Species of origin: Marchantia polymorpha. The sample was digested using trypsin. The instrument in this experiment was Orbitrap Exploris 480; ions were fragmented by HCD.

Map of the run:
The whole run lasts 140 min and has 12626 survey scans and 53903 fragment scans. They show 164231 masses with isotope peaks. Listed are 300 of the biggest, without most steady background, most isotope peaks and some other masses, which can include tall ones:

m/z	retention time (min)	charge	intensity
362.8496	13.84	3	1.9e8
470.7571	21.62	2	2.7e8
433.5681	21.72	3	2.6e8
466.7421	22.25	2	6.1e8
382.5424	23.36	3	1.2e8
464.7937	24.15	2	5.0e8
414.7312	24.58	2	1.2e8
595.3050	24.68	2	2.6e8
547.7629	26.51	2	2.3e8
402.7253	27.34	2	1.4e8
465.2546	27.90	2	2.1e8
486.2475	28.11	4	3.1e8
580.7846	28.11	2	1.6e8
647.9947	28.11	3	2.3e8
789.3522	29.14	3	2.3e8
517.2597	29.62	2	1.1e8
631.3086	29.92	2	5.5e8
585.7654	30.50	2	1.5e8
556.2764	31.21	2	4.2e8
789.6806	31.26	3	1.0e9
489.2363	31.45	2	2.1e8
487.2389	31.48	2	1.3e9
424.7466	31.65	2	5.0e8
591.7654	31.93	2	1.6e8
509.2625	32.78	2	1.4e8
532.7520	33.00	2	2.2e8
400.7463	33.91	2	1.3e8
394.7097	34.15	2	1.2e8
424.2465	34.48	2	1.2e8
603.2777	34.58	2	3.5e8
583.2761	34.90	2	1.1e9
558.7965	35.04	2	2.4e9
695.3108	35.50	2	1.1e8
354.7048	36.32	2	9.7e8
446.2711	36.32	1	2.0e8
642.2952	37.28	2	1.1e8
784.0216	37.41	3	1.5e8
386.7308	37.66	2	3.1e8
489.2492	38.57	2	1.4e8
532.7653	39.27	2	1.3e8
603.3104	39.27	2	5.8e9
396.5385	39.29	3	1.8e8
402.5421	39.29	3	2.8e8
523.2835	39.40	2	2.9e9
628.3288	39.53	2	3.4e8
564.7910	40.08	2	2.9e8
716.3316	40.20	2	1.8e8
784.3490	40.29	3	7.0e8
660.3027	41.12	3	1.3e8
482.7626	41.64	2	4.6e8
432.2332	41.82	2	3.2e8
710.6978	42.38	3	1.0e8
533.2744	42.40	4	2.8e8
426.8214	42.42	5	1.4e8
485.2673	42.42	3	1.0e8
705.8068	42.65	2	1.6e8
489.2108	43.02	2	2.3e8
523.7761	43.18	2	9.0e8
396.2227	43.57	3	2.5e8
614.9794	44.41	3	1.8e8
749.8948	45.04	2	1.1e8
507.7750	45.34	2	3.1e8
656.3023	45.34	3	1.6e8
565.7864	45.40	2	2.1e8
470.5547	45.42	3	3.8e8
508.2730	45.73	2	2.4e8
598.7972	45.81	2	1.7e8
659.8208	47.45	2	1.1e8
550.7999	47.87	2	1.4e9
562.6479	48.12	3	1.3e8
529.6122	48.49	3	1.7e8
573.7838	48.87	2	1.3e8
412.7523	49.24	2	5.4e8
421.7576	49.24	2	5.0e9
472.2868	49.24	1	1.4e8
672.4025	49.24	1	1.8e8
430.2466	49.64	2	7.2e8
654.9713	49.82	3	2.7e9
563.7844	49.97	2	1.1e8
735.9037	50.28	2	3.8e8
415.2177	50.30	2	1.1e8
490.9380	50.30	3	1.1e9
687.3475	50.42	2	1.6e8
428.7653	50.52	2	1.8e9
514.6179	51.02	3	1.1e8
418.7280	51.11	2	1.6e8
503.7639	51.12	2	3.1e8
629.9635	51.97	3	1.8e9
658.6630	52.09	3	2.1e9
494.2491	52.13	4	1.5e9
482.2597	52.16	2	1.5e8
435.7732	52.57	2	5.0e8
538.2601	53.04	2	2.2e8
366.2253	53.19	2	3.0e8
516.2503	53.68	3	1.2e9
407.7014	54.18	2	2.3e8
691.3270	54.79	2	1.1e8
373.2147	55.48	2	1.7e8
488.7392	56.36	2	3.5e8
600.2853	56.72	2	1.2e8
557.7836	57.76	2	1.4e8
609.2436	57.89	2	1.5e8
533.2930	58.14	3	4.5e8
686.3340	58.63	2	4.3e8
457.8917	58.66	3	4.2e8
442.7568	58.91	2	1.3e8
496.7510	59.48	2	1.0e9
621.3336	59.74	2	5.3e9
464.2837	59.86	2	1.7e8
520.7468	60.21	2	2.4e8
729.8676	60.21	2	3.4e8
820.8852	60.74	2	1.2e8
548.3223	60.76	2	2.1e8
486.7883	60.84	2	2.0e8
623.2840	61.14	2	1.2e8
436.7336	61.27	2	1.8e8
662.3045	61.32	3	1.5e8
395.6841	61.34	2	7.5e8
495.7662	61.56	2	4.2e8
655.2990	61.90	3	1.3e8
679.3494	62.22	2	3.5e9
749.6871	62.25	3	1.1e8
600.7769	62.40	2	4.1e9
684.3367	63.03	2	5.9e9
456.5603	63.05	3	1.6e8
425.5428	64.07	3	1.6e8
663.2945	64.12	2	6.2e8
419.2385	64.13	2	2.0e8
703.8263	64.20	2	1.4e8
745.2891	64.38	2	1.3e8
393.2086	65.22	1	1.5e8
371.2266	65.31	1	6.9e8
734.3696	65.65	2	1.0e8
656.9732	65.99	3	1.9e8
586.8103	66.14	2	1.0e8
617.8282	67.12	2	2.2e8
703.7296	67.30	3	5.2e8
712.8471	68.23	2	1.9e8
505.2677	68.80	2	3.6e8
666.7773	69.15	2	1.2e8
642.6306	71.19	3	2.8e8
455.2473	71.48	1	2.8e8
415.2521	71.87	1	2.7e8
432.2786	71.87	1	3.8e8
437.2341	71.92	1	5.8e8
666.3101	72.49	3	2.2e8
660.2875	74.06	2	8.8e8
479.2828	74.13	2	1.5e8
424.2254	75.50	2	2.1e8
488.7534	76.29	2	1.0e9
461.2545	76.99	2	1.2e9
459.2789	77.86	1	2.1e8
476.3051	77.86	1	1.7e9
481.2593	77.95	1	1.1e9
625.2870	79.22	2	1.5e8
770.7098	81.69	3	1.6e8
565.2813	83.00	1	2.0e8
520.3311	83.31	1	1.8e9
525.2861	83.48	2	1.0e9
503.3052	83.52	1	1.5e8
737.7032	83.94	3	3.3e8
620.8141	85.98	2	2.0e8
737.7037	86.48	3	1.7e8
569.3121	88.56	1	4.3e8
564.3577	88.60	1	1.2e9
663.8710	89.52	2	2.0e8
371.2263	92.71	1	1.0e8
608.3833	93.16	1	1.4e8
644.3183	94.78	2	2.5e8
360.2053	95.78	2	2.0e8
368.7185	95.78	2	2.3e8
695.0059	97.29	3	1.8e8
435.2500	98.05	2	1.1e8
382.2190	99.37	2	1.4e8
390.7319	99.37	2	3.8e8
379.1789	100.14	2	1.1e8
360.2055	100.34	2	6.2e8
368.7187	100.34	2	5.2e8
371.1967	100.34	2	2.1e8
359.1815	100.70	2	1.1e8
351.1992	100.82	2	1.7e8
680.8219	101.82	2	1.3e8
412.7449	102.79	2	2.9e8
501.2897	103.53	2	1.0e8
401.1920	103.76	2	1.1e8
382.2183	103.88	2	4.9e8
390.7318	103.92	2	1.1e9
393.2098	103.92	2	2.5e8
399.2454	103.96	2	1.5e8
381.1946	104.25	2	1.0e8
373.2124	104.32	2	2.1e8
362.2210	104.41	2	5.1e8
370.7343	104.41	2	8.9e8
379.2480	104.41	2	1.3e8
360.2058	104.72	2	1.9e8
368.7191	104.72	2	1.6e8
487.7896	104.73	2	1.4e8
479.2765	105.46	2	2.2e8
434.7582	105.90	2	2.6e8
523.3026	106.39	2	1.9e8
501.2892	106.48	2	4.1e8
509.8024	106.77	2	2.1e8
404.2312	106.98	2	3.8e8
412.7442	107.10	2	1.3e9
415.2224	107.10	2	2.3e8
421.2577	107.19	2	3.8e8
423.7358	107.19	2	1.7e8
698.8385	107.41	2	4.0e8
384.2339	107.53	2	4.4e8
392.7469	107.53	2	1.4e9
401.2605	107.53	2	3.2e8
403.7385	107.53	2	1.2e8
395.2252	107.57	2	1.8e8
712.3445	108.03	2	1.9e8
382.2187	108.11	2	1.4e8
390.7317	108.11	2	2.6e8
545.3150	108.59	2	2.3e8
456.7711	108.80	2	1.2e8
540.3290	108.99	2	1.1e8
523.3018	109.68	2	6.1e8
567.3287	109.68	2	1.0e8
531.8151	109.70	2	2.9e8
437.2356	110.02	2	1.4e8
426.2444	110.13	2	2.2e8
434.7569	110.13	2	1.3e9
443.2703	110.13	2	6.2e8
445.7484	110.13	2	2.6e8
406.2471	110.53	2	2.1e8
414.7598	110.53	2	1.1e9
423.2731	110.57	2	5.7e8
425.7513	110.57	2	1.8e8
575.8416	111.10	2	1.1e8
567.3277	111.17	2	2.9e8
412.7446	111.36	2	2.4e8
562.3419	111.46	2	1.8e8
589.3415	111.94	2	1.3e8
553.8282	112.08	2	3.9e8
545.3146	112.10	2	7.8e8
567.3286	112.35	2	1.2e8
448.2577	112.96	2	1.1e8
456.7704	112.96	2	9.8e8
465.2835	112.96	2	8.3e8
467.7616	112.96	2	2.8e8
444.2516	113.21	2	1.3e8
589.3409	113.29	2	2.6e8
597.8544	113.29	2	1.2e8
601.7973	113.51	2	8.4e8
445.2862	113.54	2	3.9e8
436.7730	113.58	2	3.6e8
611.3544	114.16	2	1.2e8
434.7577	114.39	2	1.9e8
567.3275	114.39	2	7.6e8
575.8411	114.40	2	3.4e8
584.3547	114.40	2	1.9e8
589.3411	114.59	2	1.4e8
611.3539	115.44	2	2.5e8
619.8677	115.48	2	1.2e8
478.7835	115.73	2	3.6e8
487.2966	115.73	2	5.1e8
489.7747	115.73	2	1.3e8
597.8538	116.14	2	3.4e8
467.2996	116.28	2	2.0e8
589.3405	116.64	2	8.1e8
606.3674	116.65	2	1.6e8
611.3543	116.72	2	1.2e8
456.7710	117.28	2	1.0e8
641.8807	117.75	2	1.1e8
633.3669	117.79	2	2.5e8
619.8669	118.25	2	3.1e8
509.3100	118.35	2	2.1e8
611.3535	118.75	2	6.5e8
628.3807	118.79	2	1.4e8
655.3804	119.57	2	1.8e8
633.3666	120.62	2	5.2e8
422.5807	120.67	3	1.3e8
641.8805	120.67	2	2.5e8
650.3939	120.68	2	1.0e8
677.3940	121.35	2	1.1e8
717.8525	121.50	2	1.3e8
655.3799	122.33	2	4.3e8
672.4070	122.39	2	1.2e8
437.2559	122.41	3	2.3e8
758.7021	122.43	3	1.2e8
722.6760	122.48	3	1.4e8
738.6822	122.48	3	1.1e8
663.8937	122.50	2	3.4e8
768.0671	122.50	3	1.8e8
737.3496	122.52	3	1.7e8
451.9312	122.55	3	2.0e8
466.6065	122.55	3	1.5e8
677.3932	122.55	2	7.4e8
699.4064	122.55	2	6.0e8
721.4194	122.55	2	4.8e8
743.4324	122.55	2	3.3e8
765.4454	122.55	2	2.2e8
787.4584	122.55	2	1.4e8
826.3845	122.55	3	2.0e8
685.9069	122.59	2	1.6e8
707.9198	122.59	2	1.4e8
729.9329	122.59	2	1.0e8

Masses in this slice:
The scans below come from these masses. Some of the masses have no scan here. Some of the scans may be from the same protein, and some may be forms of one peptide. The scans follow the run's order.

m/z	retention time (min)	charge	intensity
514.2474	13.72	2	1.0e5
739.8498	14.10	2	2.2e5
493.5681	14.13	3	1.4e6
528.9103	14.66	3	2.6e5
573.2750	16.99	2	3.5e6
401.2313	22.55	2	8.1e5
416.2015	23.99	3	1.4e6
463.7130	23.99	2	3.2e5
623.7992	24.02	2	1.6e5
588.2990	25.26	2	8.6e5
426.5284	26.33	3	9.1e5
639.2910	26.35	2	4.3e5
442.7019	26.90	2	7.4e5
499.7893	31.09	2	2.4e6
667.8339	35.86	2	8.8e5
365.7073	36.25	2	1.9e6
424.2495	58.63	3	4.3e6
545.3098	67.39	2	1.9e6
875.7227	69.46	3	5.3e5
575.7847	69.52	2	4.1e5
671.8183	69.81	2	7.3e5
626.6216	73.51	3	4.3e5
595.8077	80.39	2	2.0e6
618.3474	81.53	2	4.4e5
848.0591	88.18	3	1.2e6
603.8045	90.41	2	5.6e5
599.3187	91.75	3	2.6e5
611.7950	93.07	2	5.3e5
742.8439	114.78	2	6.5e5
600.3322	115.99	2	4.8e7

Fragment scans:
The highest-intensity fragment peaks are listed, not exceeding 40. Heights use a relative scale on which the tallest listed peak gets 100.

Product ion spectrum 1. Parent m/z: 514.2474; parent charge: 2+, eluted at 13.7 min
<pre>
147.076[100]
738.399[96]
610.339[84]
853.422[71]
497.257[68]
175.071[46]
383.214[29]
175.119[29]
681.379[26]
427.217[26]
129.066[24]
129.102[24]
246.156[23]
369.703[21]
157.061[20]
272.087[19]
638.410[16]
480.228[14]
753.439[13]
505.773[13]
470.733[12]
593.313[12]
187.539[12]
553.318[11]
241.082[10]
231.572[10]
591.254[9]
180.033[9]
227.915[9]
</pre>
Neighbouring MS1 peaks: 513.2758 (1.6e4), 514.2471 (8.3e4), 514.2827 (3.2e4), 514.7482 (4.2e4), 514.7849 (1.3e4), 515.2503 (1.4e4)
Annotated peaks: 175.12 [y1]; 246.16 [y2]; 383.21 [y3]; 497.26 [y4]; 610.34 [y5]; 681.38 [y6]; 738.40 [y7]; 369.70 [y7^2+]; 853.42 [y8]; 427.22 [y8^2+]; 470.73 [y9^2+]; 175.07 [b2]; 480.23 [y4-NH3]; 593.31 [y5-NH3]; 157.06 [b2-H2O]; 272.09 [b3-H2O]; 147.08 [a2]; 129.07 [GA internal]
First choice: SSDGALNHAR 99%
Protein: Exocyst subunit Exo70 family protein (Mp_5g19550, A0AAF6BK44)

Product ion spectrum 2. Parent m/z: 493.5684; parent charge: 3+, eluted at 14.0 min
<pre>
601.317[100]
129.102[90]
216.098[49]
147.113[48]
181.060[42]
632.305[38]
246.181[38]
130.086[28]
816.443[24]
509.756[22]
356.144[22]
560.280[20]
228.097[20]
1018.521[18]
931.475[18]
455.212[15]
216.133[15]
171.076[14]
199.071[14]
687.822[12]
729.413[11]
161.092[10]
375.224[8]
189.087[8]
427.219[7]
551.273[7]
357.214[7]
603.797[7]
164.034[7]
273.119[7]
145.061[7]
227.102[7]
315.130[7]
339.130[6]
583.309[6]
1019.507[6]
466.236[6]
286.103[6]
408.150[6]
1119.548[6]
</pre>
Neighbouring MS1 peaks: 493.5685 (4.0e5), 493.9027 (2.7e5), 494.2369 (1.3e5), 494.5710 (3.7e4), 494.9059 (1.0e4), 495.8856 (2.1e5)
Annotated peaks: 147.11 [y1]; 246.18 [y2]; 375.22 [y3]; 601.32 [y5]; 729.41 [y6]; 816.44 [y7]; 931.48 [y8]; 466.24 [y8^2+]; 509.76 [y9^2+]; 1119.55 [y10]; 560.28 [y10^2+]; 603.80 [y11^2+]; 632.31 [y12^2+]; 216.10 [b2]; 273.12 [b3]; 129.10 [y1-H2O]; 130.09 [y1-NH3]; 357.21 [y3-H2O]; 583.31 [y5-H2O]; 551.27 [y10-H2O^2+]; 687.82 [y13-NH3^2+]; 199.07 [b2-NH3]; 145.06 [GS internal]; 161.09 [ST-CO internal]; 171.08 [ST-H2O internal]; 189.09 [ST internal]; 216.13 [SK internal]; 227.10 [PE internal]; 356.14 [PEE internal]; 455.21 [PEEV internal]
First choice: SQGSTSDSKPEEVK 99%
Protein: Translation machinery-associated protein 22 (AXG93_2369s1040, A0A176W702)

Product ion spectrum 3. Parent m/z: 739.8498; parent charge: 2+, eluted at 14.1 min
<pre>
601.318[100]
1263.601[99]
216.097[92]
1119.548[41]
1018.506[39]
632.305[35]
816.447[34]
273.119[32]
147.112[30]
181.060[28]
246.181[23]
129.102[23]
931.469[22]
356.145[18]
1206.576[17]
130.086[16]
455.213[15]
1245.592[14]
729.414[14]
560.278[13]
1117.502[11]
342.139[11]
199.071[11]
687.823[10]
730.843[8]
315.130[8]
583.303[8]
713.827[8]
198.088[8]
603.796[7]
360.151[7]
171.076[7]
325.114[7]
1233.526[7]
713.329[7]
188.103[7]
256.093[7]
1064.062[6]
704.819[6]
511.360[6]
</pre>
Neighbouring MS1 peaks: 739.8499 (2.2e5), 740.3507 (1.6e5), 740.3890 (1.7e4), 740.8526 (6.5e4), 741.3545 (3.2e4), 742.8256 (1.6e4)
The same neutral mass as scan 2, at another charge and at about the same time. The peaks in common include scan 2's y5, y6, y7, y8, y10, y10^2+, y11^2+ and y12^2+.
Annotated peaks: 147.11 [y1]; 246.18 [y2]; 601.32 [y5]; 729.41 [y6]; 816.45 [y7]; 931.47 [y8]; 1018.51 [y9]; 1119.55 [y10]; 560.28 [y10^2+]; 1206.58 [y11]; 603.80 [y11^2+]; 1263.60 [y12]; 632.31 [y12^2+]; 216.10 [b2]; 273.12 [b3]; 360.15 [b4]; 1233.53 [b12]; 129.10 [y1-H2O]; 130.09 [y1-NH3]; 583.30 [y5-H2O]; 1245.59 [y12-H2O]; 687.82 [y13-NH3^2+]; 198.09 [b2-H2O]; 199.07 [b2-NH3]; 256.09 [b3-NH3]; 342.14 [b4-H2O]; 188.10 [a2]; 730.84 [p-H2O^2+]; 356.15 [PEE internal]; 455.21 [PEEV internal]
First choice: SQGSTSDSKPEEVK 99%
Protein: Translation machinery-associated protein 22 (AXG93_2369s1040, A0A176W702)

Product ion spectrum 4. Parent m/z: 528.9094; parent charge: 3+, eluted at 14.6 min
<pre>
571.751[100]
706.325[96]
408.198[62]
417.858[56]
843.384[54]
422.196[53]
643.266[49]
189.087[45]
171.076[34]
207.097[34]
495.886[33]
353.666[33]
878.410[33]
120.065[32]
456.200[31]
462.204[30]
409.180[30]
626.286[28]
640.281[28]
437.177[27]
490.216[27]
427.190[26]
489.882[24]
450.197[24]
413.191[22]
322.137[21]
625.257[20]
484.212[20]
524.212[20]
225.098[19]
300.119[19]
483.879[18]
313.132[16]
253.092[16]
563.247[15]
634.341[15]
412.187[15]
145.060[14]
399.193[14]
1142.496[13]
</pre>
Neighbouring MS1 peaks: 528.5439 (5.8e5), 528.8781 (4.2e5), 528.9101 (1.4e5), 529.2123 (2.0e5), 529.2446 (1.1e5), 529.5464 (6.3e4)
Annotated peaks: 634.34 [y5]; 878.41 [y7]; 145.06 [b2]
First choice: SGTTSSSVDEEKTEK 60%
Protein: PWWP domain-containing protein (AXG93_3309s1480, A0A176W5S8), if the peptide is right

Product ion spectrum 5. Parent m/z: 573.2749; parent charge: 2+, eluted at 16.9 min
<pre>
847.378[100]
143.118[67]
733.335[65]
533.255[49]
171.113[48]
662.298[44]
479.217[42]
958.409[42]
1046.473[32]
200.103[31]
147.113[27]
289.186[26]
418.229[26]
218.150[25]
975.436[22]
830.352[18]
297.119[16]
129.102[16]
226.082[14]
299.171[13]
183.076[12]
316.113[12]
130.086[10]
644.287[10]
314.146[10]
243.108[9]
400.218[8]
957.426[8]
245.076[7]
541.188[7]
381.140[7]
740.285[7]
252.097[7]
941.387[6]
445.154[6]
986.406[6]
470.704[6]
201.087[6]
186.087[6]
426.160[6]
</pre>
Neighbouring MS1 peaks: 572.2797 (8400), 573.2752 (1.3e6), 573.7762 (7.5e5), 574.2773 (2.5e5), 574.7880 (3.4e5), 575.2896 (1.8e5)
Annotated peaks: 147.11 [y1]; 218.15 [y2]; 289.19 [y3]; 418.23 [y4]; 533.26 [y5]; 662.30 [y6]; 733.34 [y7]; 847.38 [y8]; 975.44 [y9]; 1046.47 [y10]; 171.11 [b2]; 299.17 [b3]; 129.10 [y1-H2O]; 130.09 [y1-NH3]; 400.22 [y4-H2O]; 644.29 [y6-H2O]; 830.35 [y8-NH3]; 957.43 [y9-H2O]; 958.41 [y9-NH3]; 479.22 [y9-H2O^2+]; 143.12 [a2]; 183.08 [AE-H2O internal]; 186.09 [NA internal]; 200.10 [AQ internal]; 201.09 [AE internal]; 243.11 [QN internal]; 245.08 [ED internal]; 314.15 [AQN internal]; 316.11 [AED internal]; 445.15 [AEDE internal]
First choice: VAQNAEDEAAK 99%
Protein: Endoplasmin homolog (AXG93_4324s1130, A0A176VZX9)

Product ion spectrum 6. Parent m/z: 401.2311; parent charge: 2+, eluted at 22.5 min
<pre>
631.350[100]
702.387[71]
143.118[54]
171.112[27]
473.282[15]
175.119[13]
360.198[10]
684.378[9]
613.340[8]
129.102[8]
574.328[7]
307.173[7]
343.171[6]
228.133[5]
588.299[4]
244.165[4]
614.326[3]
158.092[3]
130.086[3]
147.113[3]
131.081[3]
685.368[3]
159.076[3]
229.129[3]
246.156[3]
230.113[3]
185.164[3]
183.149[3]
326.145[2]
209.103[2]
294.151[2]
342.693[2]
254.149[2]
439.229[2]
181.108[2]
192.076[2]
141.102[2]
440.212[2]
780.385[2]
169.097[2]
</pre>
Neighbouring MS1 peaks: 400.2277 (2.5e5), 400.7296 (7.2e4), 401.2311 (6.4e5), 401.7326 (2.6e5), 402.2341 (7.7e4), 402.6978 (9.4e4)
Annotated peaks: 175.12 [y1]; 246.16 [y2]; 360.20 [y3]; 473.28 [y4]; 574.33 [y5]; 631.35 [y6]; 702.39 [y7]; 171.11 [b2]; 228.13 [b3]; 158.09 [y1-NH3]; 229.13 [y2-NH3]; 343.17 [y3-NH3]; 613.34 [y6-H2O]; 614.33 [y6-NH3]; 307.17 [y6-H2O^2+]; 684.38 [y7-H2O]; 342.69 [y7-H2O^2+]; 143.12 [a2]; 131.08 [GT-CO internal]; 159.08 [GT internal]; 230.11 [AGT internal]
First choice: VAGTLNAR 99%
Protein: Uncharacterized protein (MARPO_0028s0110, A0A2R6X9M6)

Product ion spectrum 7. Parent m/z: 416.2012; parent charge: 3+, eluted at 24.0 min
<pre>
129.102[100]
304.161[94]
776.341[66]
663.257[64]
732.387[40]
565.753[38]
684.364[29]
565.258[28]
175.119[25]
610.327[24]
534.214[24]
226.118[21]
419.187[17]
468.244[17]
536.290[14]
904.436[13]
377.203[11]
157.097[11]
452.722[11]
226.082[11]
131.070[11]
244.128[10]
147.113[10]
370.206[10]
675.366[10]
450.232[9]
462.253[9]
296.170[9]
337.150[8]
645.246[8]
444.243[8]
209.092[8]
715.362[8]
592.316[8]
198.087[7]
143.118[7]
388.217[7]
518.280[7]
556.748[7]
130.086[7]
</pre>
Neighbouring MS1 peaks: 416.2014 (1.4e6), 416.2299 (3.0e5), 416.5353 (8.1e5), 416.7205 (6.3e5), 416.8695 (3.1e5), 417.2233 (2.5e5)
Annotated peaks: 175.12 [y1]; 304.16 [y2]; 419.19 [y3]; 534.21 [y4]; 663.26 [y5]; 776.34 [y6]; 904.44 [y7]; 452.72 [y7^2+]; 645.25 [y5-H2O]; 565.26 [y9-H2O^2+]; 565.75 [y9-NH3^2+]; 244.13 [DK internal]
First choice: VQDKLEDDER 99%
Protein: Uncharacterized protein (MARPO_0028s0110, A0A2R6X9M6)

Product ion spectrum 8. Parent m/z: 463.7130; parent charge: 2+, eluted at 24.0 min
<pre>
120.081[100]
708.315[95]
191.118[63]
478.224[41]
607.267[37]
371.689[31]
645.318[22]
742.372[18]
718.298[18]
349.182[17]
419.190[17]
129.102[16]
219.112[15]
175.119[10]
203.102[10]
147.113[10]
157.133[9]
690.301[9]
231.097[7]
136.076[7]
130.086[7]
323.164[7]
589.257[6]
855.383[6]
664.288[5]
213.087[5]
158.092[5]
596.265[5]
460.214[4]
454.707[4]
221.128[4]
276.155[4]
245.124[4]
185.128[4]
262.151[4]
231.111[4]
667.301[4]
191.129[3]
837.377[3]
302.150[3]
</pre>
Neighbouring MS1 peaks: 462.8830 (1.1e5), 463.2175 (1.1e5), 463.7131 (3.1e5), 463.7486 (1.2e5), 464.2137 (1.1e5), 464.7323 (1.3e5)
Annotated peaks: 175.12 [y1]; 262.15 [y2]; 349.18 [y3]; 478.22 [y4]; 607.27 [y5]; 708.32 [y6]; 855.38 [y7]; 219.11 [b2]; 158.09 [y1-NH3]; 245.12 [y2-NH3]; 460.21 [y4-H2O]; 589.26 [y5-H2O]; 690.30 [y6-H2O]; 837.38 [y7-H2O]; 419.19 [y7-H2O^2+]; 302.15 [b3-H2O]; 191.12 [a2]; 454.71 [p-H2O^2+]; 203.10 [TE-CO internal]; 213.09 [TE-H2O internal]; 231.10 [TE internal]; 120.08 [Imm-F]
First choice: AFTEESSR 99%
Protein: Uncharacterized protein (MARPO_0028s0110, A0A2R6X9M6)

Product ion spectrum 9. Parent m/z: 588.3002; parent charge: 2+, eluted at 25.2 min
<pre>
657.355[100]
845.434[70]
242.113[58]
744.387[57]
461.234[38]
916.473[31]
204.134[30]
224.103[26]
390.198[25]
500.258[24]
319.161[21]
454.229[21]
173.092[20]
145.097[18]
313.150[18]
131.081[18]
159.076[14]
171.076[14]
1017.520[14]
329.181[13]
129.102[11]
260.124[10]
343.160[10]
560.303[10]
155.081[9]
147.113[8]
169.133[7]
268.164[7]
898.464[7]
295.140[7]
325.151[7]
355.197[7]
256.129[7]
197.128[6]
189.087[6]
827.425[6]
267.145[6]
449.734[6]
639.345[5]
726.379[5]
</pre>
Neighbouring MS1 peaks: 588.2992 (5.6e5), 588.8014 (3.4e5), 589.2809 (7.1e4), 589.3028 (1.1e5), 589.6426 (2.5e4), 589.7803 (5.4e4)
Annotated peaks: 147.11 [y1]; 204.13 [y2]; 319.16 [y3]; 390.20 [y4]; 461.23 [y5]; 560.30 [y6]; 657.36 [y7]; 329.18 [y7^2+]; 744.39 [y8]; 845.43 [y9]; 916.47 [y10]; 1017.52 [y11]; 159.08 [b2]; 260.12 [b3]; 129.10 [y1-H2O]; 639.35 [y7-H2O]; 726.38 [y8-H2O]; 827.43 [y9-H2O]; 898.46 [y10-H2O]; 449.73 [y10-H2O^2+]; 500.26 [y11-H2O^2+]; 242.11 [b3-H2O]; 313.15 [b4-H2O]; 131.08 [a2]; 145.10 [TA-CO internal]; 155.08 [TA-H2O internal]; 169.13 [PV-CO internal]; 171.08 [ST-H2O internal]; 173.09 [TA internal]; 189.09 [ST internal]; 197.13 [PV internal]; 268.16 [PVA internal]; 355.20 [SPVA internal]; 454.23 [PVAAD internal]
First choice: ASTATSPVAADGK 99%
Protein: Exocyst subunit Exo70 family protein (Mp_5g19550, A0AAF6BK44)

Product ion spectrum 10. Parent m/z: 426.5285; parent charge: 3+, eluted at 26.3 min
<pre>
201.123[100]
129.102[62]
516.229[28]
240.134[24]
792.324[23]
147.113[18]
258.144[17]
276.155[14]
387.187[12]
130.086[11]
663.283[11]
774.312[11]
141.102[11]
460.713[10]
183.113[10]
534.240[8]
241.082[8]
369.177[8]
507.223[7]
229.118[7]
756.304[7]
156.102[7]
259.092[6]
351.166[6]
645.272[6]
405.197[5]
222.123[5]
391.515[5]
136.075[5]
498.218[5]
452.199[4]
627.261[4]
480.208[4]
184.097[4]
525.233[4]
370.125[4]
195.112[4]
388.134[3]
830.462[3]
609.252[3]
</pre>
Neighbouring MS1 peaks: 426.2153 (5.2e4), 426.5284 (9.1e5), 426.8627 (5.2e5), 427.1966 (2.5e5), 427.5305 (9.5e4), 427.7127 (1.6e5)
Annotated peaks: 147.11 [y1]; 276.16 [y2]; 405.20 [y3]; 534.24 [y4]; 663.28 [y5]; 792.32 [y6]; 460.71 [y7^2+]; 525.23 [y8^2+]; 229.12 [b2]; 129.10 [y1-H2O]; 130.09 [y1-NH3]; 258.14 [y2-H2O]; 387.19 [y3-H2O]; 516.23 [y4-H2O]; 645.27 [y5-H2O]; 774.31 [y6-H2O]; 452.20 [y7-NH3^2+]; 201.12 [a2]; 241.08 [EE-H2O internal]; 259.09 [EE internal]; 370.13 [EEE-H2O internal]; 388.13 [EEE internal]
First choice: DLEKEEEEEK 99%
Protein: Uncharacterized protein (MARPO_0028s0110, A0A2R6X9M6)

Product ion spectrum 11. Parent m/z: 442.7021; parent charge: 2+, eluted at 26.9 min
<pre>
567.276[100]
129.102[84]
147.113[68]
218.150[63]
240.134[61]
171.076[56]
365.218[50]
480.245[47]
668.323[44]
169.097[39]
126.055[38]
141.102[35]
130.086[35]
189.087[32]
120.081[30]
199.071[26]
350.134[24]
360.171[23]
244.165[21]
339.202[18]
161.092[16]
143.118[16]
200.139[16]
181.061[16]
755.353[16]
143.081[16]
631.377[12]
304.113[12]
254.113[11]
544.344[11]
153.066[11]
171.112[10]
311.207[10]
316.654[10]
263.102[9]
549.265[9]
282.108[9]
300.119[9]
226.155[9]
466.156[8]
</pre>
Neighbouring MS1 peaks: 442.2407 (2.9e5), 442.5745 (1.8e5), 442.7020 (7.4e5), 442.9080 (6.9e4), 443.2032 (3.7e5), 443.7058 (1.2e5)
Annotated peaks: 147.11 [y1]; 218.15 [y2]; 365.22 [y3]; 480.25 [y4]; 567.28 [y5]; 668.32 [y6]; 755.35 [y7]; 129.10 [y1-H2O]; 130.09 [y1-NH3]; 200.14 [y2-H2O]; 549.27 [y5-H2O]; 199.07 [b2-H2O]; 300.12 [b3-H2O]; 189.09 [a2]; 263.10 [DF internal]; 304.11 [TSD internal]; 350.13 [SDF internal]; 120.08 [Imm-F]
First choice: ESTSDFAK 99%
Protein: Endoplasmin homolog (AXG93_4324s1130, A0A176VZX9)

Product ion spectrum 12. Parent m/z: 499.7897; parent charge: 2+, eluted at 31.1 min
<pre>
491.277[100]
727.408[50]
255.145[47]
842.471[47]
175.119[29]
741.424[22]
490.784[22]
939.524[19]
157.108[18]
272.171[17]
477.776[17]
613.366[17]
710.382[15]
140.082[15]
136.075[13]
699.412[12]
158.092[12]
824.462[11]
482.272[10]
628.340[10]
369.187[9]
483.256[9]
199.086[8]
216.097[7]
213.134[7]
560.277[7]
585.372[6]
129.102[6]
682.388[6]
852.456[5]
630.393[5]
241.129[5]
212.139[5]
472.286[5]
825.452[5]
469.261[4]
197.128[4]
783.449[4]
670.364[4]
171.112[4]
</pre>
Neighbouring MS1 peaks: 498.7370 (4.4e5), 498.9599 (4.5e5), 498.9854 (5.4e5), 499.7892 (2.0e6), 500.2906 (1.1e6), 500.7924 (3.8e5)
Annotated peaks: 175.12 [y1]; 272.17 [y2]; 628.34 [y5]; 741.42 [y6]; 842.47 [y7]; 613.37 [b5]; 727.41 [b6]; 824.46 [b7]; 157.11 [y1-H2O]; 158.09 [y1-NH3]; 255.15 [y2-NH3]; 369.19 [y3-NH3]; 825.45 [y7-NH3]; 241.13 [b2-NH3]; 482.27 [b4-H2O]; 483.26 [b4-NH3]; 710.38 [b6-NH3]; 585.37 [a5]; 699.41 [a6]; 490.78 [p-H2O^2+]; 491.28 [p-NH3^2+]
First choice: RTLEINPR 99%
Protein: Endoplasmin homolog (AXG93_4324s1130, A0A176VZX9)

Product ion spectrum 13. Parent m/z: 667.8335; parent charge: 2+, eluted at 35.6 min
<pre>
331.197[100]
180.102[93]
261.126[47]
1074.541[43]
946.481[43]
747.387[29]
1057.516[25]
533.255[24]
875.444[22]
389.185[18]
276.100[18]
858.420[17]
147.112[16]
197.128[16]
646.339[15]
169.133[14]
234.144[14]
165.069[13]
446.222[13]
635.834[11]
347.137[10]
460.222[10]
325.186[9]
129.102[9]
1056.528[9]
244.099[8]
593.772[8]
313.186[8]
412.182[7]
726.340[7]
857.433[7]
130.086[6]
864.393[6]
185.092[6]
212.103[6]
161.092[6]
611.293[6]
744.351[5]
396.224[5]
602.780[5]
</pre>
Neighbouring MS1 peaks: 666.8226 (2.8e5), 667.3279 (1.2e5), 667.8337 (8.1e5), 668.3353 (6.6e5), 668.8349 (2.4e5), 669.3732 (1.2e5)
Annotated peaks: 147.11 [y1]; 234.14 [y2]; 331.20 [y3]; 446.22 [y4]; 533.26 [y5]; 646.34 [y6]; 747.39 [y7]; 875.44 [y8]; 946.48 [y9]; 1074.54 [y10]; 611.29 [y11^2+]; 261.13 [b2]; 389.19 [b3]; 460.22 [b4]; 129.10 [y1-H2O]; 130.09 [y1-NH3]; 313.19 [y3-H2O]; 857.43 [y8-H2O]; 858.42 [y8-NH3]; 1056.53 [y10-H2O]; 1057.52 [y10-NH3]; 602.78 [y11-NH3^2+]; 197.13 [b2-CH4SO]; 325.19 [b3-CH4SO]; 396.22 [b4-CH4SO]; 635.83 [p-CH4SO^2+]; 185.09 [PS internal]; 276.10 [M(+15.99)Q internal]; 347.14 [M(+15.99)QA internal]
First choice: IM(+15.99)QAQTLSDPSK 99%
Protein: Endoplasmin homolog (AXG93_4324s1130, A0A176VZX9)

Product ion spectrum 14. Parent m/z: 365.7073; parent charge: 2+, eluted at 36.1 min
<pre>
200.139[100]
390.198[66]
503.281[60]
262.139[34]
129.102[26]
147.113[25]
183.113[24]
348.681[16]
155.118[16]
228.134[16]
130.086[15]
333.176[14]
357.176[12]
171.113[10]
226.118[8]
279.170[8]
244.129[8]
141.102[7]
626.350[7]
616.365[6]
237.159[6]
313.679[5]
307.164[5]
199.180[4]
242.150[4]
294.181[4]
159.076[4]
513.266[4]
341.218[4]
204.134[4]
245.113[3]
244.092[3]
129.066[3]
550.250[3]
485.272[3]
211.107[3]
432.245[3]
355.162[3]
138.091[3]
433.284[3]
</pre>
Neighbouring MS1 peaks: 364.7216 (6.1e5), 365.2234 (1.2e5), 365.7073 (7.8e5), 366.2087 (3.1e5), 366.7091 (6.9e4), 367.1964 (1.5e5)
Annotated peaks: 147.11 [y1]; 262.14 [y2]; 333.18 [y3]; 390.20 [y4]; 503.28 [y5]; 616.37 [y6]; 228.13 [b2]; 341.22 [b3]; 129.10 [y1-H2O]; 130.09 [y1-NH3]; 244.13 [y2-H2O]; 245.11 [y2-NH3]; 485.27 [y5-H2O]; 211.11 [b2-NH3]; 200.14 [a2]; 129.07 [GA internal]; 171.11 [LG internal]; 242.15 [LGA internal]; 244.09 [GAD internal]; 357.18 [LGAD internal]
First choice: NLLGADK 99%
Protein: Endoplasmin homolog (AXG93_4324s1130, A0A176VZX9)

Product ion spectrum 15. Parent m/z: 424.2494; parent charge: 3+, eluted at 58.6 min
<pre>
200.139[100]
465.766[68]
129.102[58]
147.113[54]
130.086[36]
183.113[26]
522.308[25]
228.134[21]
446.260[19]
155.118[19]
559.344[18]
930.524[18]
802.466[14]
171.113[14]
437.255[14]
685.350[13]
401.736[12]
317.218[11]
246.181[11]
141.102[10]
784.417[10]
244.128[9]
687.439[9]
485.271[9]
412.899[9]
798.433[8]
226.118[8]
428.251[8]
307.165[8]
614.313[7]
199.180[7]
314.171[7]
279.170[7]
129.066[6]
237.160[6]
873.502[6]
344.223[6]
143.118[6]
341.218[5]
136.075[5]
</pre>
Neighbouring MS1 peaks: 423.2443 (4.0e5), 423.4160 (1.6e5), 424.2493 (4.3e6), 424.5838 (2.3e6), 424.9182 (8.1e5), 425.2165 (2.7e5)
Against scan 14, this peptide measures about 540.33 Da heavier. The peaks in common include that scan's b2, b3 and y1. Shifted by that mass: scan 14's y2 to 802.47 (y7 here), y3 to 873.50 (y8 here), y4 to 930.52 (y9 here).
Annotated peaks: 147.11 [y1]; 246.18 [y2]; 317.22 [y3]; 446.26 [y4]; 559.34 [y5]; 687.44 [y6]; 344.22 [y6^2+]; 802.47 [y7]; 401.74 [y7^2+]; 873.50 [y8]; 437.26 [y8^2+]; 930.52 [y9]; 465.77 [y9^2+]; 522.31 [y10^2+]; 228.13 [b2]; 341.22 [b3]; 129.10 [y1-H2O]; 130.09 [y1-NH3]; 428.25 [y4-H2O]; 200.14 [a2]; 129.07 [GA internal]; 143.12 [LG-CO internal]; 171.11 [LG internal]; 244.13 [DK internal]; 314.17 [IEA internal]
First choice: NLLGADKIEAVK 99%
Protein: Endoplasmin homolog (AXG93_4324s1130, A0A176VZX9)

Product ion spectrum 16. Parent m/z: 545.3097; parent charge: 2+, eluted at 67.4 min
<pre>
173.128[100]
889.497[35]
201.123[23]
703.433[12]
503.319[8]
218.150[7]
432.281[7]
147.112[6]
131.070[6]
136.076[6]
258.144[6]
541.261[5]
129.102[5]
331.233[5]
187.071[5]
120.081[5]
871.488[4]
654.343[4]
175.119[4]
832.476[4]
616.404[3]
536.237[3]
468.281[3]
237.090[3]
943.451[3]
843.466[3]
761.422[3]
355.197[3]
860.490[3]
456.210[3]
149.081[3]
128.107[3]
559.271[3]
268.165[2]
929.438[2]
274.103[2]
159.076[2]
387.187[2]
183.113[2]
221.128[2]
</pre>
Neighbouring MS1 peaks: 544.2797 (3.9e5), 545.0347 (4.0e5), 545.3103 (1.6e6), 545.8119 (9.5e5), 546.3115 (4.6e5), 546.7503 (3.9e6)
Annotated peaks: 147.11 [y1]; 218.15 [y2]; 331.23 [y3]; 432.28 [y4]; 503.32 [y5]; 616.40 [y6]; 703.43 [y7]; 832.48 [y8]; 889.50 [y9]; 201.12 [b2]; 258.14 [b3]; 387.19 [b4]; 129.10 [y1-H2O]; 871.49 [y9-H2O]; 183.11 [b2-H2O]; 456.21 [b5-H2O]; 173.13 [a2]; 159.08 [GE-CO internal]; 187.07 [GE internal]; 274.10 [GES internal]
First choice: SLGESIATIAK 90%; TVGPLRSFGR 5%
Different peptides fit this precursor.
Protein: Cytosol aminopeptidase domain-containing protein (AXG93_1154s2100, A0A176WSD8)

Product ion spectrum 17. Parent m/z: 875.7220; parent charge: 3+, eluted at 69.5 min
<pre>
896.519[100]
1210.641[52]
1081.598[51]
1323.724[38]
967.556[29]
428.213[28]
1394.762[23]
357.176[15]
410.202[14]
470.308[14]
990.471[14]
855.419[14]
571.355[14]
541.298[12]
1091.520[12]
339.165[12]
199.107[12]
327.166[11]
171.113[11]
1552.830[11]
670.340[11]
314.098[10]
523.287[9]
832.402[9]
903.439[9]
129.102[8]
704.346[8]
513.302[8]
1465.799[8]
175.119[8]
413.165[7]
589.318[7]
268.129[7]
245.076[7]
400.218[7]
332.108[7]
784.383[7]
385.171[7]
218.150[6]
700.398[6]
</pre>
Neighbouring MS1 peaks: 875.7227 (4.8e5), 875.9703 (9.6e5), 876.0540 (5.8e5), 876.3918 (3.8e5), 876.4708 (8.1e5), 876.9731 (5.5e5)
Annotated peaks: 218.15 [y2]; 589.32 [y5]; 704.35 [y6]; 832.40 [y7]; 903.44 [y8]; 990.47 [y9]; 1091.52 [y10]; 245.08 [b2]; 332.11 [b3]; 129.10 [y1-H2O]; 314.10 [b3-H2O]; 413.17 [b4-H2O]
First choice: EDSVETSAKEEAEETSAQDLEEAK 90%
Protein: Uncharacterized protein (MARPO_0028s0110, A0A2R6X9M6)
Probably co-isolated: TPSAALENAPVETPVVR, charge 2, m/z 875.97; its peaks: 175.12 [y1]; 199.11 [b2]; 357.18 [b4]; 428.21 [b5]; 470.31 [y4]; 541.30 [b6]; 571.36 [y5]; 670.34 [b7]; 700.40 [y6]; 784.38 [b8]; 855.42 [b9]; 896.52 [y8]; 967.56 [y9]; 1081.60 [y10]; 1210.64 [y11]; 1323.72 [y12]; 1394.76 [y13]; 1465.80 [y14]; 1552.83 [y15]

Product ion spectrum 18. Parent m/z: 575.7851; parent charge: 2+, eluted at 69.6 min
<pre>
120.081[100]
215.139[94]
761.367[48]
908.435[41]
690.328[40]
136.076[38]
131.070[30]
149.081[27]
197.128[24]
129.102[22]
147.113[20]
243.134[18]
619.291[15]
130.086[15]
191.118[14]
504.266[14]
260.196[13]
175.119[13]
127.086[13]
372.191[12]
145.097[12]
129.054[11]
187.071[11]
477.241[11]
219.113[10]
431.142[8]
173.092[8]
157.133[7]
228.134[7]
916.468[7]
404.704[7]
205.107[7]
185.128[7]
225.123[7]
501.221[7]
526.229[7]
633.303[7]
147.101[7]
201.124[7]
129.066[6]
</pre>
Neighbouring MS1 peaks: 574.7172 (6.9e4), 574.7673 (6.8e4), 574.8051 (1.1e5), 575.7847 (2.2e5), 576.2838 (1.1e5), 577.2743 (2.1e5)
Annotated peaks: 147.11 [y1]; 260.20 [y2]; 504.27 [y4]; 619.29 [y5]; 690.33 [y6]; 761.37 [y7]; 908.44 [y8]; 243.13 [b2]; 129.10 [y1-H2O]; 130.09 [y1-NH3]; 225.12 [b2-H2O]; 372.19 [b3-H2O]; 215.14 [a2]; 187.07 [AD internal]; 191.12 [FA-CO internal]; 219.11 [FA internal]; 431.14 [ADDE internal]; 120.08 [Imm-F]
First choice: EIFAADDELK 99%
Protein: PWWP domain-containing protein (AXG93_3309s1480, A0A176W5S8)

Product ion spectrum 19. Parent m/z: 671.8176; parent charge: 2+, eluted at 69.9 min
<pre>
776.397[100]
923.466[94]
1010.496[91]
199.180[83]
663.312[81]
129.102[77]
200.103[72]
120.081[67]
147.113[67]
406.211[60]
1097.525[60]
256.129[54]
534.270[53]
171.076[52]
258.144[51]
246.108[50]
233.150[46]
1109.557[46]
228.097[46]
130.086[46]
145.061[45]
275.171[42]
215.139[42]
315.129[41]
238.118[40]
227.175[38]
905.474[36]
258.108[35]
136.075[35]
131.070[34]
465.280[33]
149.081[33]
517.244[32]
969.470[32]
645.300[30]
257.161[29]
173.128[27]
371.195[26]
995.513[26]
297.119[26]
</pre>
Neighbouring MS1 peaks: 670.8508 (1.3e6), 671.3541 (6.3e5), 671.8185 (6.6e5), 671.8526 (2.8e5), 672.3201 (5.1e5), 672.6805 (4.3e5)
Annotated peaks: 147.11 [y1]; 275.17 [y2]; 406.21 [y3]; 534.27 [y4]; 663.31 [y5]; 776.40 [y6]; 923.47 [y7]; 1010.50 [y8]; 1097.53 [y9]; 145.06 [b2]; 246.11 [b3]; 129.10 [y1-H2O]; 130.09 [y1-NH3]; 257.16 [y2-H2O]; 258.14 [y2-NH3]; 517.24 [y4-NH3]; 645.30 [y5-H2O]; 228.10 [b3-H2O]; 315.13 [b4-H2O]; 258.11 [EQ internal]; 371.20 [LEQ internal]; 120.08 [Imm-F]
First choice: SGTSSFLEQMQK 99%
Protein: Endoplasmin homolog (AXG93_4324s1130, A0A176VZX9)

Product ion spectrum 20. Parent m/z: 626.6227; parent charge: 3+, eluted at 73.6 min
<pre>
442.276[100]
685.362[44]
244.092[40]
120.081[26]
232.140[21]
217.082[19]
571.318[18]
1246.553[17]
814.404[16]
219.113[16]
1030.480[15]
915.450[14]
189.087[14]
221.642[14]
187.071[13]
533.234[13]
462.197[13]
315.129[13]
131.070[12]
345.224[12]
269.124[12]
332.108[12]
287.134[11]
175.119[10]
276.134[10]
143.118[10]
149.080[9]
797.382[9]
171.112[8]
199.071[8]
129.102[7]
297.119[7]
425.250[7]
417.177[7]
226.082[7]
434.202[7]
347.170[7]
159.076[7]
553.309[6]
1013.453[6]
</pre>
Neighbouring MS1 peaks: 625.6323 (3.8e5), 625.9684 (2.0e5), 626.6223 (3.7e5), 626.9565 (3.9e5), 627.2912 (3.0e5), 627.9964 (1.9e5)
Annotated peaks: 175.12 [y1]; 232.14 [y2]; 345.22 [y3]; 442.28 [y4]; 221.64 [y4^2+]; 571.32 [y5]; 685.36 [y6]; 814.40 [y7]; 915.45 [y8]; 1030.48 [y9]; 1246.55 [y11]; 187.07 [b2]; 244.09 [b3]; 315.13 [b4]; 462.20 [b5]; 533.23 [b6]; 425.25 [y4-NH3]; 553.31 [y5-H2O]; 797.38 [y7-NH3]; 1013.45 [y9-NH3]; 226.08 [b3-H2O]; 297.12 [b4-H2O]; 159.08 [a2]; 287.13 [a4]; 434.20 [a5]; 143.12 [AV-CO internal]; 171.11 [AV internal]; 189.09 [SE-CO internal]; 199.07 [SE-H2O internal]; 217.08 [SE internal]; 219.11 [AF internal]; 276.13 [GAF internal]; 332.11 [SED internal]; 347.17 [GAFA internal]; 120.08 [Imm-F]
First choice: ADGAFAVSEDTENEPLGR 99%
Protein: Endoplasmin homolog (AXG93_4324s1130, A0A176VZX9)

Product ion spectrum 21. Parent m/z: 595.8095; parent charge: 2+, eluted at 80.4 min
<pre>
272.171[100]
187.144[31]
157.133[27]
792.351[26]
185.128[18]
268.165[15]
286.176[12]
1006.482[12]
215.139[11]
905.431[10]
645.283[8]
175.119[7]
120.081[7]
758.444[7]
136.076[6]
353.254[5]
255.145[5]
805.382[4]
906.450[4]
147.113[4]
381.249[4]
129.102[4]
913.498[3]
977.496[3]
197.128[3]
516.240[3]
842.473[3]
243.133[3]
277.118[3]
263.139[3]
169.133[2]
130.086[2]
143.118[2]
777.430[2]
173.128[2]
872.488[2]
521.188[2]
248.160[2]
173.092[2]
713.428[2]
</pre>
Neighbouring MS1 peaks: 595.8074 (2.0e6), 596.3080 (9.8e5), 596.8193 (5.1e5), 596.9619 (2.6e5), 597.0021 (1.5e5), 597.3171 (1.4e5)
Annotated peaks: 175.12 [y1]; 272.17 [y2]; 516.24 [y4]; 645.28 [y5]; 792.35 [y6]; 905.43 [y7]; 1006.48 [y8]; 185.13 [b2]; 286.18 [b3]; 255.15 [y2-NH3]; 268.17 [b3-H2O]; 381.25 [b4-H2O]; 157.13 [a2]; 187.14 [LT-CO internal]; 197.13 [LT-H2O internal]; 215.14 [LT internal]; 277.12 [FE internal]; 521.19 [FEED internal]; 120.08 [Imm-F]
First choice: ALTLFEEDPR 90%
Protein: Uncharacterized protein (MARPO_0028s0110, A0A2R6X9M6)

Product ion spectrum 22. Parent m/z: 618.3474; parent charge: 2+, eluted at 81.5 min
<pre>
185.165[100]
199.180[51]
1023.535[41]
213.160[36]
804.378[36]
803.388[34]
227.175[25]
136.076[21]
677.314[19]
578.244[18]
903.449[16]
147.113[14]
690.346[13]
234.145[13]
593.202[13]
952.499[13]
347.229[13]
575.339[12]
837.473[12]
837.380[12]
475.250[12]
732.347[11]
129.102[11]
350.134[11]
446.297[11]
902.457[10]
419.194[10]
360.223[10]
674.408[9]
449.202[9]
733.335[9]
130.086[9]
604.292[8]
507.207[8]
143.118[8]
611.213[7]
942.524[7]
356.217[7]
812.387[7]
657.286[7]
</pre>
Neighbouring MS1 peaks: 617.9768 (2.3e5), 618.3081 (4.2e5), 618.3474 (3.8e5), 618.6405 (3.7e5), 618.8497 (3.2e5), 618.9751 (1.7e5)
Annotated peaks: 147.11 [y1]; 234.15 [y2]; 347.23 [y3]; 446.30 [y4]; 575.34 [y5]; 674.41 [y6]; 837.47 [y7]; 952.50 [y8]; 1023.54 [y9]; 213.16 [b2]; 129.10 [y1-H2O]; 130.09 [y1-NH3]; 185.17 [a2]; 350.13 [ADY internal]; 449.20 [VADY internal]; 507.21 [DYVE internal]; 136.08 [Imm-Y]
First choice: LVADYVEVISK 99%
Protein: Endoplasmin homolog (AXG93_4324s1130, A0A176VZX9)

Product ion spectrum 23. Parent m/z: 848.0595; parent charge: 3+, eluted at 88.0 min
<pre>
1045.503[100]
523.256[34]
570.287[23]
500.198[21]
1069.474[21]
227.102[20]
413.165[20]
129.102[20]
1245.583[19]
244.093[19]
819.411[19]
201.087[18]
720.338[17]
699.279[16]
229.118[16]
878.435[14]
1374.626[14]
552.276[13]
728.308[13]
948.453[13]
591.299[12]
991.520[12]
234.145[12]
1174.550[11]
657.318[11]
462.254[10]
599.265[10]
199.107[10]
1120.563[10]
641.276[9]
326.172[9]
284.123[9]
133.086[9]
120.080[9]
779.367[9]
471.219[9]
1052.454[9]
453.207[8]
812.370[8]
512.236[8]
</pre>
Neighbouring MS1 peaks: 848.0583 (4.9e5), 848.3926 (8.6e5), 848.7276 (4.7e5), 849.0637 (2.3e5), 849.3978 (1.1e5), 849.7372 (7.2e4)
Annotated peaks: 234.15 [y2]; 462.25 [y4]; 591.30 [y5]; 720.34 [y6]; 819.41 [y7]; 948.45 [y8]; 1045.50 [y9]; 523.26 [y9^2+]; 1174.55 [y10]; 1245.58 [y11]; 1374.63 [y12]; 244.09 [b2]; 471.22 [b4]; 570.29 [b5]; 657.32 [b6]; 1069.47 [b10]; 129.10 [y1-H2O]; 453.21 [b4-H2O]; 552.28 [b5-H2O]; 1052.45 [b10-NH3]; 199.11 [EP-CO internal]; 201.09 [AE internal]; 227.10 [EP internal]; 229.12 [EV internal]; 284.12 [PDA internal]; 326.17 [PEV internal]; 413.17 [PDAE internal]; 512.24 [PDAEV internal]; 641.28 [PDAEVE internal]; 699.28 [PEVEED internal]
First choice: ENLNVSPDAEVEAEPEVEEDLSK 99%
Protein: Endoplasmin homolog (AXG93_4324s1130, A0A176VZX9)

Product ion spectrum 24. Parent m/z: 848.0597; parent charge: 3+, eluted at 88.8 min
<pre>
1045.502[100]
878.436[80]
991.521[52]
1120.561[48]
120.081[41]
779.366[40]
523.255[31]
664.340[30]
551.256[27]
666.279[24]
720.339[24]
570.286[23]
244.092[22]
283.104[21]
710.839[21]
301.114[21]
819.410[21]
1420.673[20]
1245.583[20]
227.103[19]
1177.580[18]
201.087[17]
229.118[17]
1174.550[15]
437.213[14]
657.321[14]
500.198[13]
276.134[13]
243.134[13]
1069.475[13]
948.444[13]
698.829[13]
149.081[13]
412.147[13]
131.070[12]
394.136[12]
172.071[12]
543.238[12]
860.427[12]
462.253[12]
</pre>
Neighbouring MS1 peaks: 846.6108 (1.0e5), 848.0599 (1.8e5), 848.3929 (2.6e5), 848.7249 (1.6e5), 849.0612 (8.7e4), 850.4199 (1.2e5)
Same precursor as scan 23. Shared peaks include that scan's y4, y6, y7, y8, y9, y9^2+, y10 and y11.
Annotated peaks: 462.25 [y4]; 720.34 [y6]; 819.41 [y7]; 948.44 [y8]; 1045.50 [y9]; 523.26 [y9^2+]; 1174.55 [y10]; 1245.58 [y11]; 244.09 [b2]; 570.29 [b5]; 657.32 [b6]; 1069.48 [b10]
First choice: ENLNVSPDAEVEAEPEVEEDLSK 99%
Protein: Endoplasmin homolog (AXG93_4324s1130, A0A176VZX9)

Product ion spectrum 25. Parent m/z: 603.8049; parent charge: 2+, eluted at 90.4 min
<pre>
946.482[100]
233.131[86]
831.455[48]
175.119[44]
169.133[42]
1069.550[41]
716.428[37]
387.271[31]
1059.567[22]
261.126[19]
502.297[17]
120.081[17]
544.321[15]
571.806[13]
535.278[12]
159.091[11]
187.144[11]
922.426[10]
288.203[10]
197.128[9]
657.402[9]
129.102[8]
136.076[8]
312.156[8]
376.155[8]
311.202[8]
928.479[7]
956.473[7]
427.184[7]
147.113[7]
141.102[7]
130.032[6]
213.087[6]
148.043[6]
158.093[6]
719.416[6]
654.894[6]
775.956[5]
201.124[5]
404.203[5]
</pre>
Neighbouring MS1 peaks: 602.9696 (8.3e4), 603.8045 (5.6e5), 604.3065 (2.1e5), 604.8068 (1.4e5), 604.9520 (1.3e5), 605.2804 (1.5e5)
Annotated peaks: 175.12 [y1]; 288.20 [y2]; 387.27 [y3]; 502.30 [y4]; 716.43 [y6]; 831.46 [y7]; 946.48 [y8]; 1059.57 [y9]; 261.13 [b2]; 376.16 [b3]; 158.09 [y1-NH3]; 928.48 [y8-H2O]; 197.13 [b2-CH4SO]; 312.16 [b3-CH4SO]; 427.18 [b4-CH4SO]; 233.13 [a2]; 571.81 [p-CH4SO^2+]
First choice: M(+15.99)LDDLTDVLR 99%
Protein: Uncharacterized protein (MARPO_0028s0110, A0A2R6X9M6)

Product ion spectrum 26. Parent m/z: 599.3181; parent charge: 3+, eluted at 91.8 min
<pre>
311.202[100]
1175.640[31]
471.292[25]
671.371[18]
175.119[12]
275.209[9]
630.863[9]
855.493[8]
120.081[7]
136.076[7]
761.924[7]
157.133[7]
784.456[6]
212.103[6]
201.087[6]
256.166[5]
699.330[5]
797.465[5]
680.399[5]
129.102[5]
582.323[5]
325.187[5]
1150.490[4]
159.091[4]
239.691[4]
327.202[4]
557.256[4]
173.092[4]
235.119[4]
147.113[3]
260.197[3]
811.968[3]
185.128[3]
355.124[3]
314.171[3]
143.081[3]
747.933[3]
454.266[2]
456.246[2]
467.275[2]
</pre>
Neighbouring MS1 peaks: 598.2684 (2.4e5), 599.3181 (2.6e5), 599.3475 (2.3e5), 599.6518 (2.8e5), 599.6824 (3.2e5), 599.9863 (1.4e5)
Annotated peaks: 147.11 [y1]; 260.20 [y2]; 471.29 [y4]; 671.37 [y6]; 784.46 [y7]; 855.49 [y8]; 143.08 [b2]; 256.17 [b3]; 327.20 [b4]; 456.25 [b5]; 699.33 [b8]; 129.10 [y1-H2O]; 454.27 [y4-NH3]; 582.32 [y5-H2O]; 314.17 [IAE internal]; 325.19 [PNL internal]
First choice: AAIAEAGDLEAIAEPNLK 99%
Protein: Uncharacterized protein (MARPO_0028s0110, A0A2R6X9M6)

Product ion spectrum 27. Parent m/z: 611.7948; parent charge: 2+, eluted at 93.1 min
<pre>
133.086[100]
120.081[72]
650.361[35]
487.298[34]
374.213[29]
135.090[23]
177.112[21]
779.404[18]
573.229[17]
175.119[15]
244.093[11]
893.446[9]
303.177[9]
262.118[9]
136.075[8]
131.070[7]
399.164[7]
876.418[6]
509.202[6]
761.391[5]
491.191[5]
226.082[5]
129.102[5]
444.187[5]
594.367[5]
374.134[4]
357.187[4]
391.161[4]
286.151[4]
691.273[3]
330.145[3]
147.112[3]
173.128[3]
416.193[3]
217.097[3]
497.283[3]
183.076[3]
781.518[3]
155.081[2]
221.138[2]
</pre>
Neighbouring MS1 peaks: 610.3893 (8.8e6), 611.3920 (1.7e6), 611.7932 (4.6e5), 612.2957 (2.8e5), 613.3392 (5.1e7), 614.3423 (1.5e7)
Annotated peaks: 175.12 [y1]; 303.18 [y2]; 374.21 [y3]; 487.30 [y4]; 650.36 [y5]; 779.40 [y6]; 893.45 [y7]; 183.08 [b2]; 330.15 [b3]; 444.19 [b4]; 573.23 [b5]; 286.15 [y2-NH3]; 357.19 [y3-NH3]; 761.39 [y6-H2O]; 876.42 [y7-NH3]; 155.08 [a2]; 416.19 [a4]; 226.08 [NE-H2O internal]; 244.09 [NE internal]; 262.12 [FN internal]; 391.16 [FNE internal]; 120.08 [Imm-F]; 136.08 [Imm-Y]
First choice: (-17.03)-QAFNEYLAQR 99%
Protein: Uncharacterized protein (MARPO_0028s0110, A0A2R6X9M6)

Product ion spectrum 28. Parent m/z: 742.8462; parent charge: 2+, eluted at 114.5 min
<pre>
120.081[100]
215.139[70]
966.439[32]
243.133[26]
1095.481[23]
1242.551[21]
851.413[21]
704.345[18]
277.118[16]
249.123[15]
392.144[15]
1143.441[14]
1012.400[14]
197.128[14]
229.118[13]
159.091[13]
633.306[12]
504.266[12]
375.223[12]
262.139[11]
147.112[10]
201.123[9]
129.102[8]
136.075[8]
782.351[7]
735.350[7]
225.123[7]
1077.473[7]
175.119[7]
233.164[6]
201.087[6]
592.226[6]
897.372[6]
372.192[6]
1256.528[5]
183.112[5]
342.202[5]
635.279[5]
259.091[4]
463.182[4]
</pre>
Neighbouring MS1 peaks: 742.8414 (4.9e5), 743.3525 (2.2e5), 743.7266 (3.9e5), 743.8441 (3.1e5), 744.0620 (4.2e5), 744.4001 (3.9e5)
Annotated peaks: 147.11 [y1]; 262.14 [y2]; 375.22 [y3]; 504.27 [y4]; 633.31 [y5]; 704.35 [y6]; 851.41 [y7]; 966.44 [y8]; 1095.48 [y9]; 1242.55 [y10]; 243.13 [b2]; 129.10 [y1-H2O]; 1077.47 [y9-H2O]; 225.12 [b2-H2O]; 372.19 [b3-H2O]; 215.14 [a2]; 201.09 [AE internal]; 201.12 [LD-CO internal]; 229.12 [LD internal]; 249.12 [FE-CO internal]; 259.09 [EE internal]; 277.12 [FE internal]; 392.14 [FED internal]; 463.18 [EDFA internal]; 120.08 [Imm-F]
First choice: ELFEDFAEELDK 90%
Protein: Uncharacterized protein (MARPO_0028s0110, A0A2R6X9M6)

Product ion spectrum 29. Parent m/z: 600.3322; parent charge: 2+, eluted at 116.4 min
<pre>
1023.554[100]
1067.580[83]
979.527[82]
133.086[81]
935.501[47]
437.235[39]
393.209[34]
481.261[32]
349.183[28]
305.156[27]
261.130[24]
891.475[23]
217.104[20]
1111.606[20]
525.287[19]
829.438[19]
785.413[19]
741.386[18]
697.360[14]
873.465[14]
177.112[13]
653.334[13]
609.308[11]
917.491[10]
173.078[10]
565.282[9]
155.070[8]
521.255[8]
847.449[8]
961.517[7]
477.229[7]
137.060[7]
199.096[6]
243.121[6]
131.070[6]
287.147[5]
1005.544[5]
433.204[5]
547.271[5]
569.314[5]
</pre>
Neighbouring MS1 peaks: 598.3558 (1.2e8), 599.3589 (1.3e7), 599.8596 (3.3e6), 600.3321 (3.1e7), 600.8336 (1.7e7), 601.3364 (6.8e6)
Annotated peaks: nothing assigned
First choice: unidentified

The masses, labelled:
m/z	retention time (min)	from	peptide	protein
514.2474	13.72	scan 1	SSDGALNHAR	Exocyst subunit Exo70 family protein (A0AAF6BK44)
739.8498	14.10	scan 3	SQGSTSDSKPEEVK	Translation machinery-associated protein 22 (A0A176W702)
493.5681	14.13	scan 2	SQGSTSDSKPEEVK	Translation machinery-associated protein 22 (A0A176W702)
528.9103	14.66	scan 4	SGTTSSSVDEEKTEK (uncertain)	PWWP domain-containing protein (A0A176W5S8), if the peptide is right
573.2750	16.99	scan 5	VAQNAEDEAAK	Endoplasmin homolog (A0A176VZX9)
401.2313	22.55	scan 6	VAGTLNAR	Uncharacterized protein (A0A2R6X9M6)
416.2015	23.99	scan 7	VQDKLEDDER	Uncharacterized protein (A0A2R6X9M6)
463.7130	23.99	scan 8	AFTEESSR	Uncharacterized protein (A0A2R6X9M6)
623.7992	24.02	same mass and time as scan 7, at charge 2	VQDKLEDDER	Uncharacterized protein (A0A2R6X9M6)
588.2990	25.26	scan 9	ASTATSPVAADGK	Exocyst subunit Exo70 family protein (A0AAF6BK44)
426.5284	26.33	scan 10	DLEKEEEEEK	Uncharacterized protein (A0A2R6X9M6)
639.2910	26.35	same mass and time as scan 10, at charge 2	DLEKEEEEEK	Uncharacterized protein (A0A2R6X9M6)
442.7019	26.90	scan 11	ESTSDFAK	Endoplasmin homolog (A0A176VZX9)
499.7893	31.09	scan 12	RTLEINPR	Endoplasmin homolog (A0A176VZX9)
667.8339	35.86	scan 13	IM(+15.99)QAQTLSDPSK	Endoplasmin homolog (A0A176VZX9)
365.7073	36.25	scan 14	NLLGADK	Endoplasmin homolog (A0A176VZX9)
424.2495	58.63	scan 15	NLLGADKIEAVK	Endoplasmin homolog (A0A176VZX9)
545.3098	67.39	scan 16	SLGESIATIAK	Cytosol aminopeptidase domain-containing protein (A0A176WSD8)
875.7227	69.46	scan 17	EDSVETSAKEEAEETSAQDLEEAK	Uncharacterized protein (A0A2R6X9M6)
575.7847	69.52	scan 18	EIFAADDELK	PWWP domain-containing protein (A0A176W5S8)
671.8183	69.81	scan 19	SGTSSFLEQMQK	Endoplasmin homolog (A0A176VZX9)
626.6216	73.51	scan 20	ADGAFAVSEDTENEPLGR	Endoplasmin homolog (A0A176VZX9)
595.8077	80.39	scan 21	ALTLFEEDPR	Uncharacterized protein (A0A2R6X9M6)
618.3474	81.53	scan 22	LVADYVEVISK	Endoplasmin homolog (A0A176VZX9)
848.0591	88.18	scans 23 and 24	ENLNVSPDAEVEAEPEVEEDLSK	Endoplasmin homolog (A0A176VZX9)
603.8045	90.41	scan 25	M(+15.99)LDDLTDVLR	Uncharacterized protein (A0A2R6X9M6)
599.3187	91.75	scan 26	AAIAEAGDLEAIAEPNLK	Uncharacterized protein (A0A2R6X9M6)
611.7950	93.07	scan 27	(-17.03)-QAFNEYLAQR	Uncharacterized protein (A0A2R6X9M6)
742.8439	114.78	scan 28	ELFEDFAEELDK	Uncharacterized protein (A0A2R6X9M6)
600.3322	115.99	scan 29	probably a PEG-type polymer or detergent, one of a series with steps of C2H4O	-

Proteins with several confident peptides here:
- Scans 1 and 9: 2 peptides of Exocyst subunit Exo70 family protein (Mp_5g19550, A0AAF6BK44). These scans cover residues 123-132 and 172-184 of its 649 residues.
- Scans 5, 11, 12, 13, 14, 15, 19, 20, 22, 23 and 24: 10 peptides of Endoplasmin homolog (AXG93_4324s1130, A0A176VZX9). These scans cover residues 37-44, 178-189, 208-218, 231-248, 658-669, 695-706, 714-721, 732-742 and 776-798 of its 844 residues.
- Scans 6, 7, 8, 10, 17, 21, 25, 26, 27 and 28: 10 peptides of Uncharacterized protein (MARPO_0028s0110, A0A2R6X9M6). These scans cover residues 469-492, 570-579, 617-626, 685-694, 713-722, 749-756, 786-797, 828-845, 869-878 and 904-911 of its 1121 residues.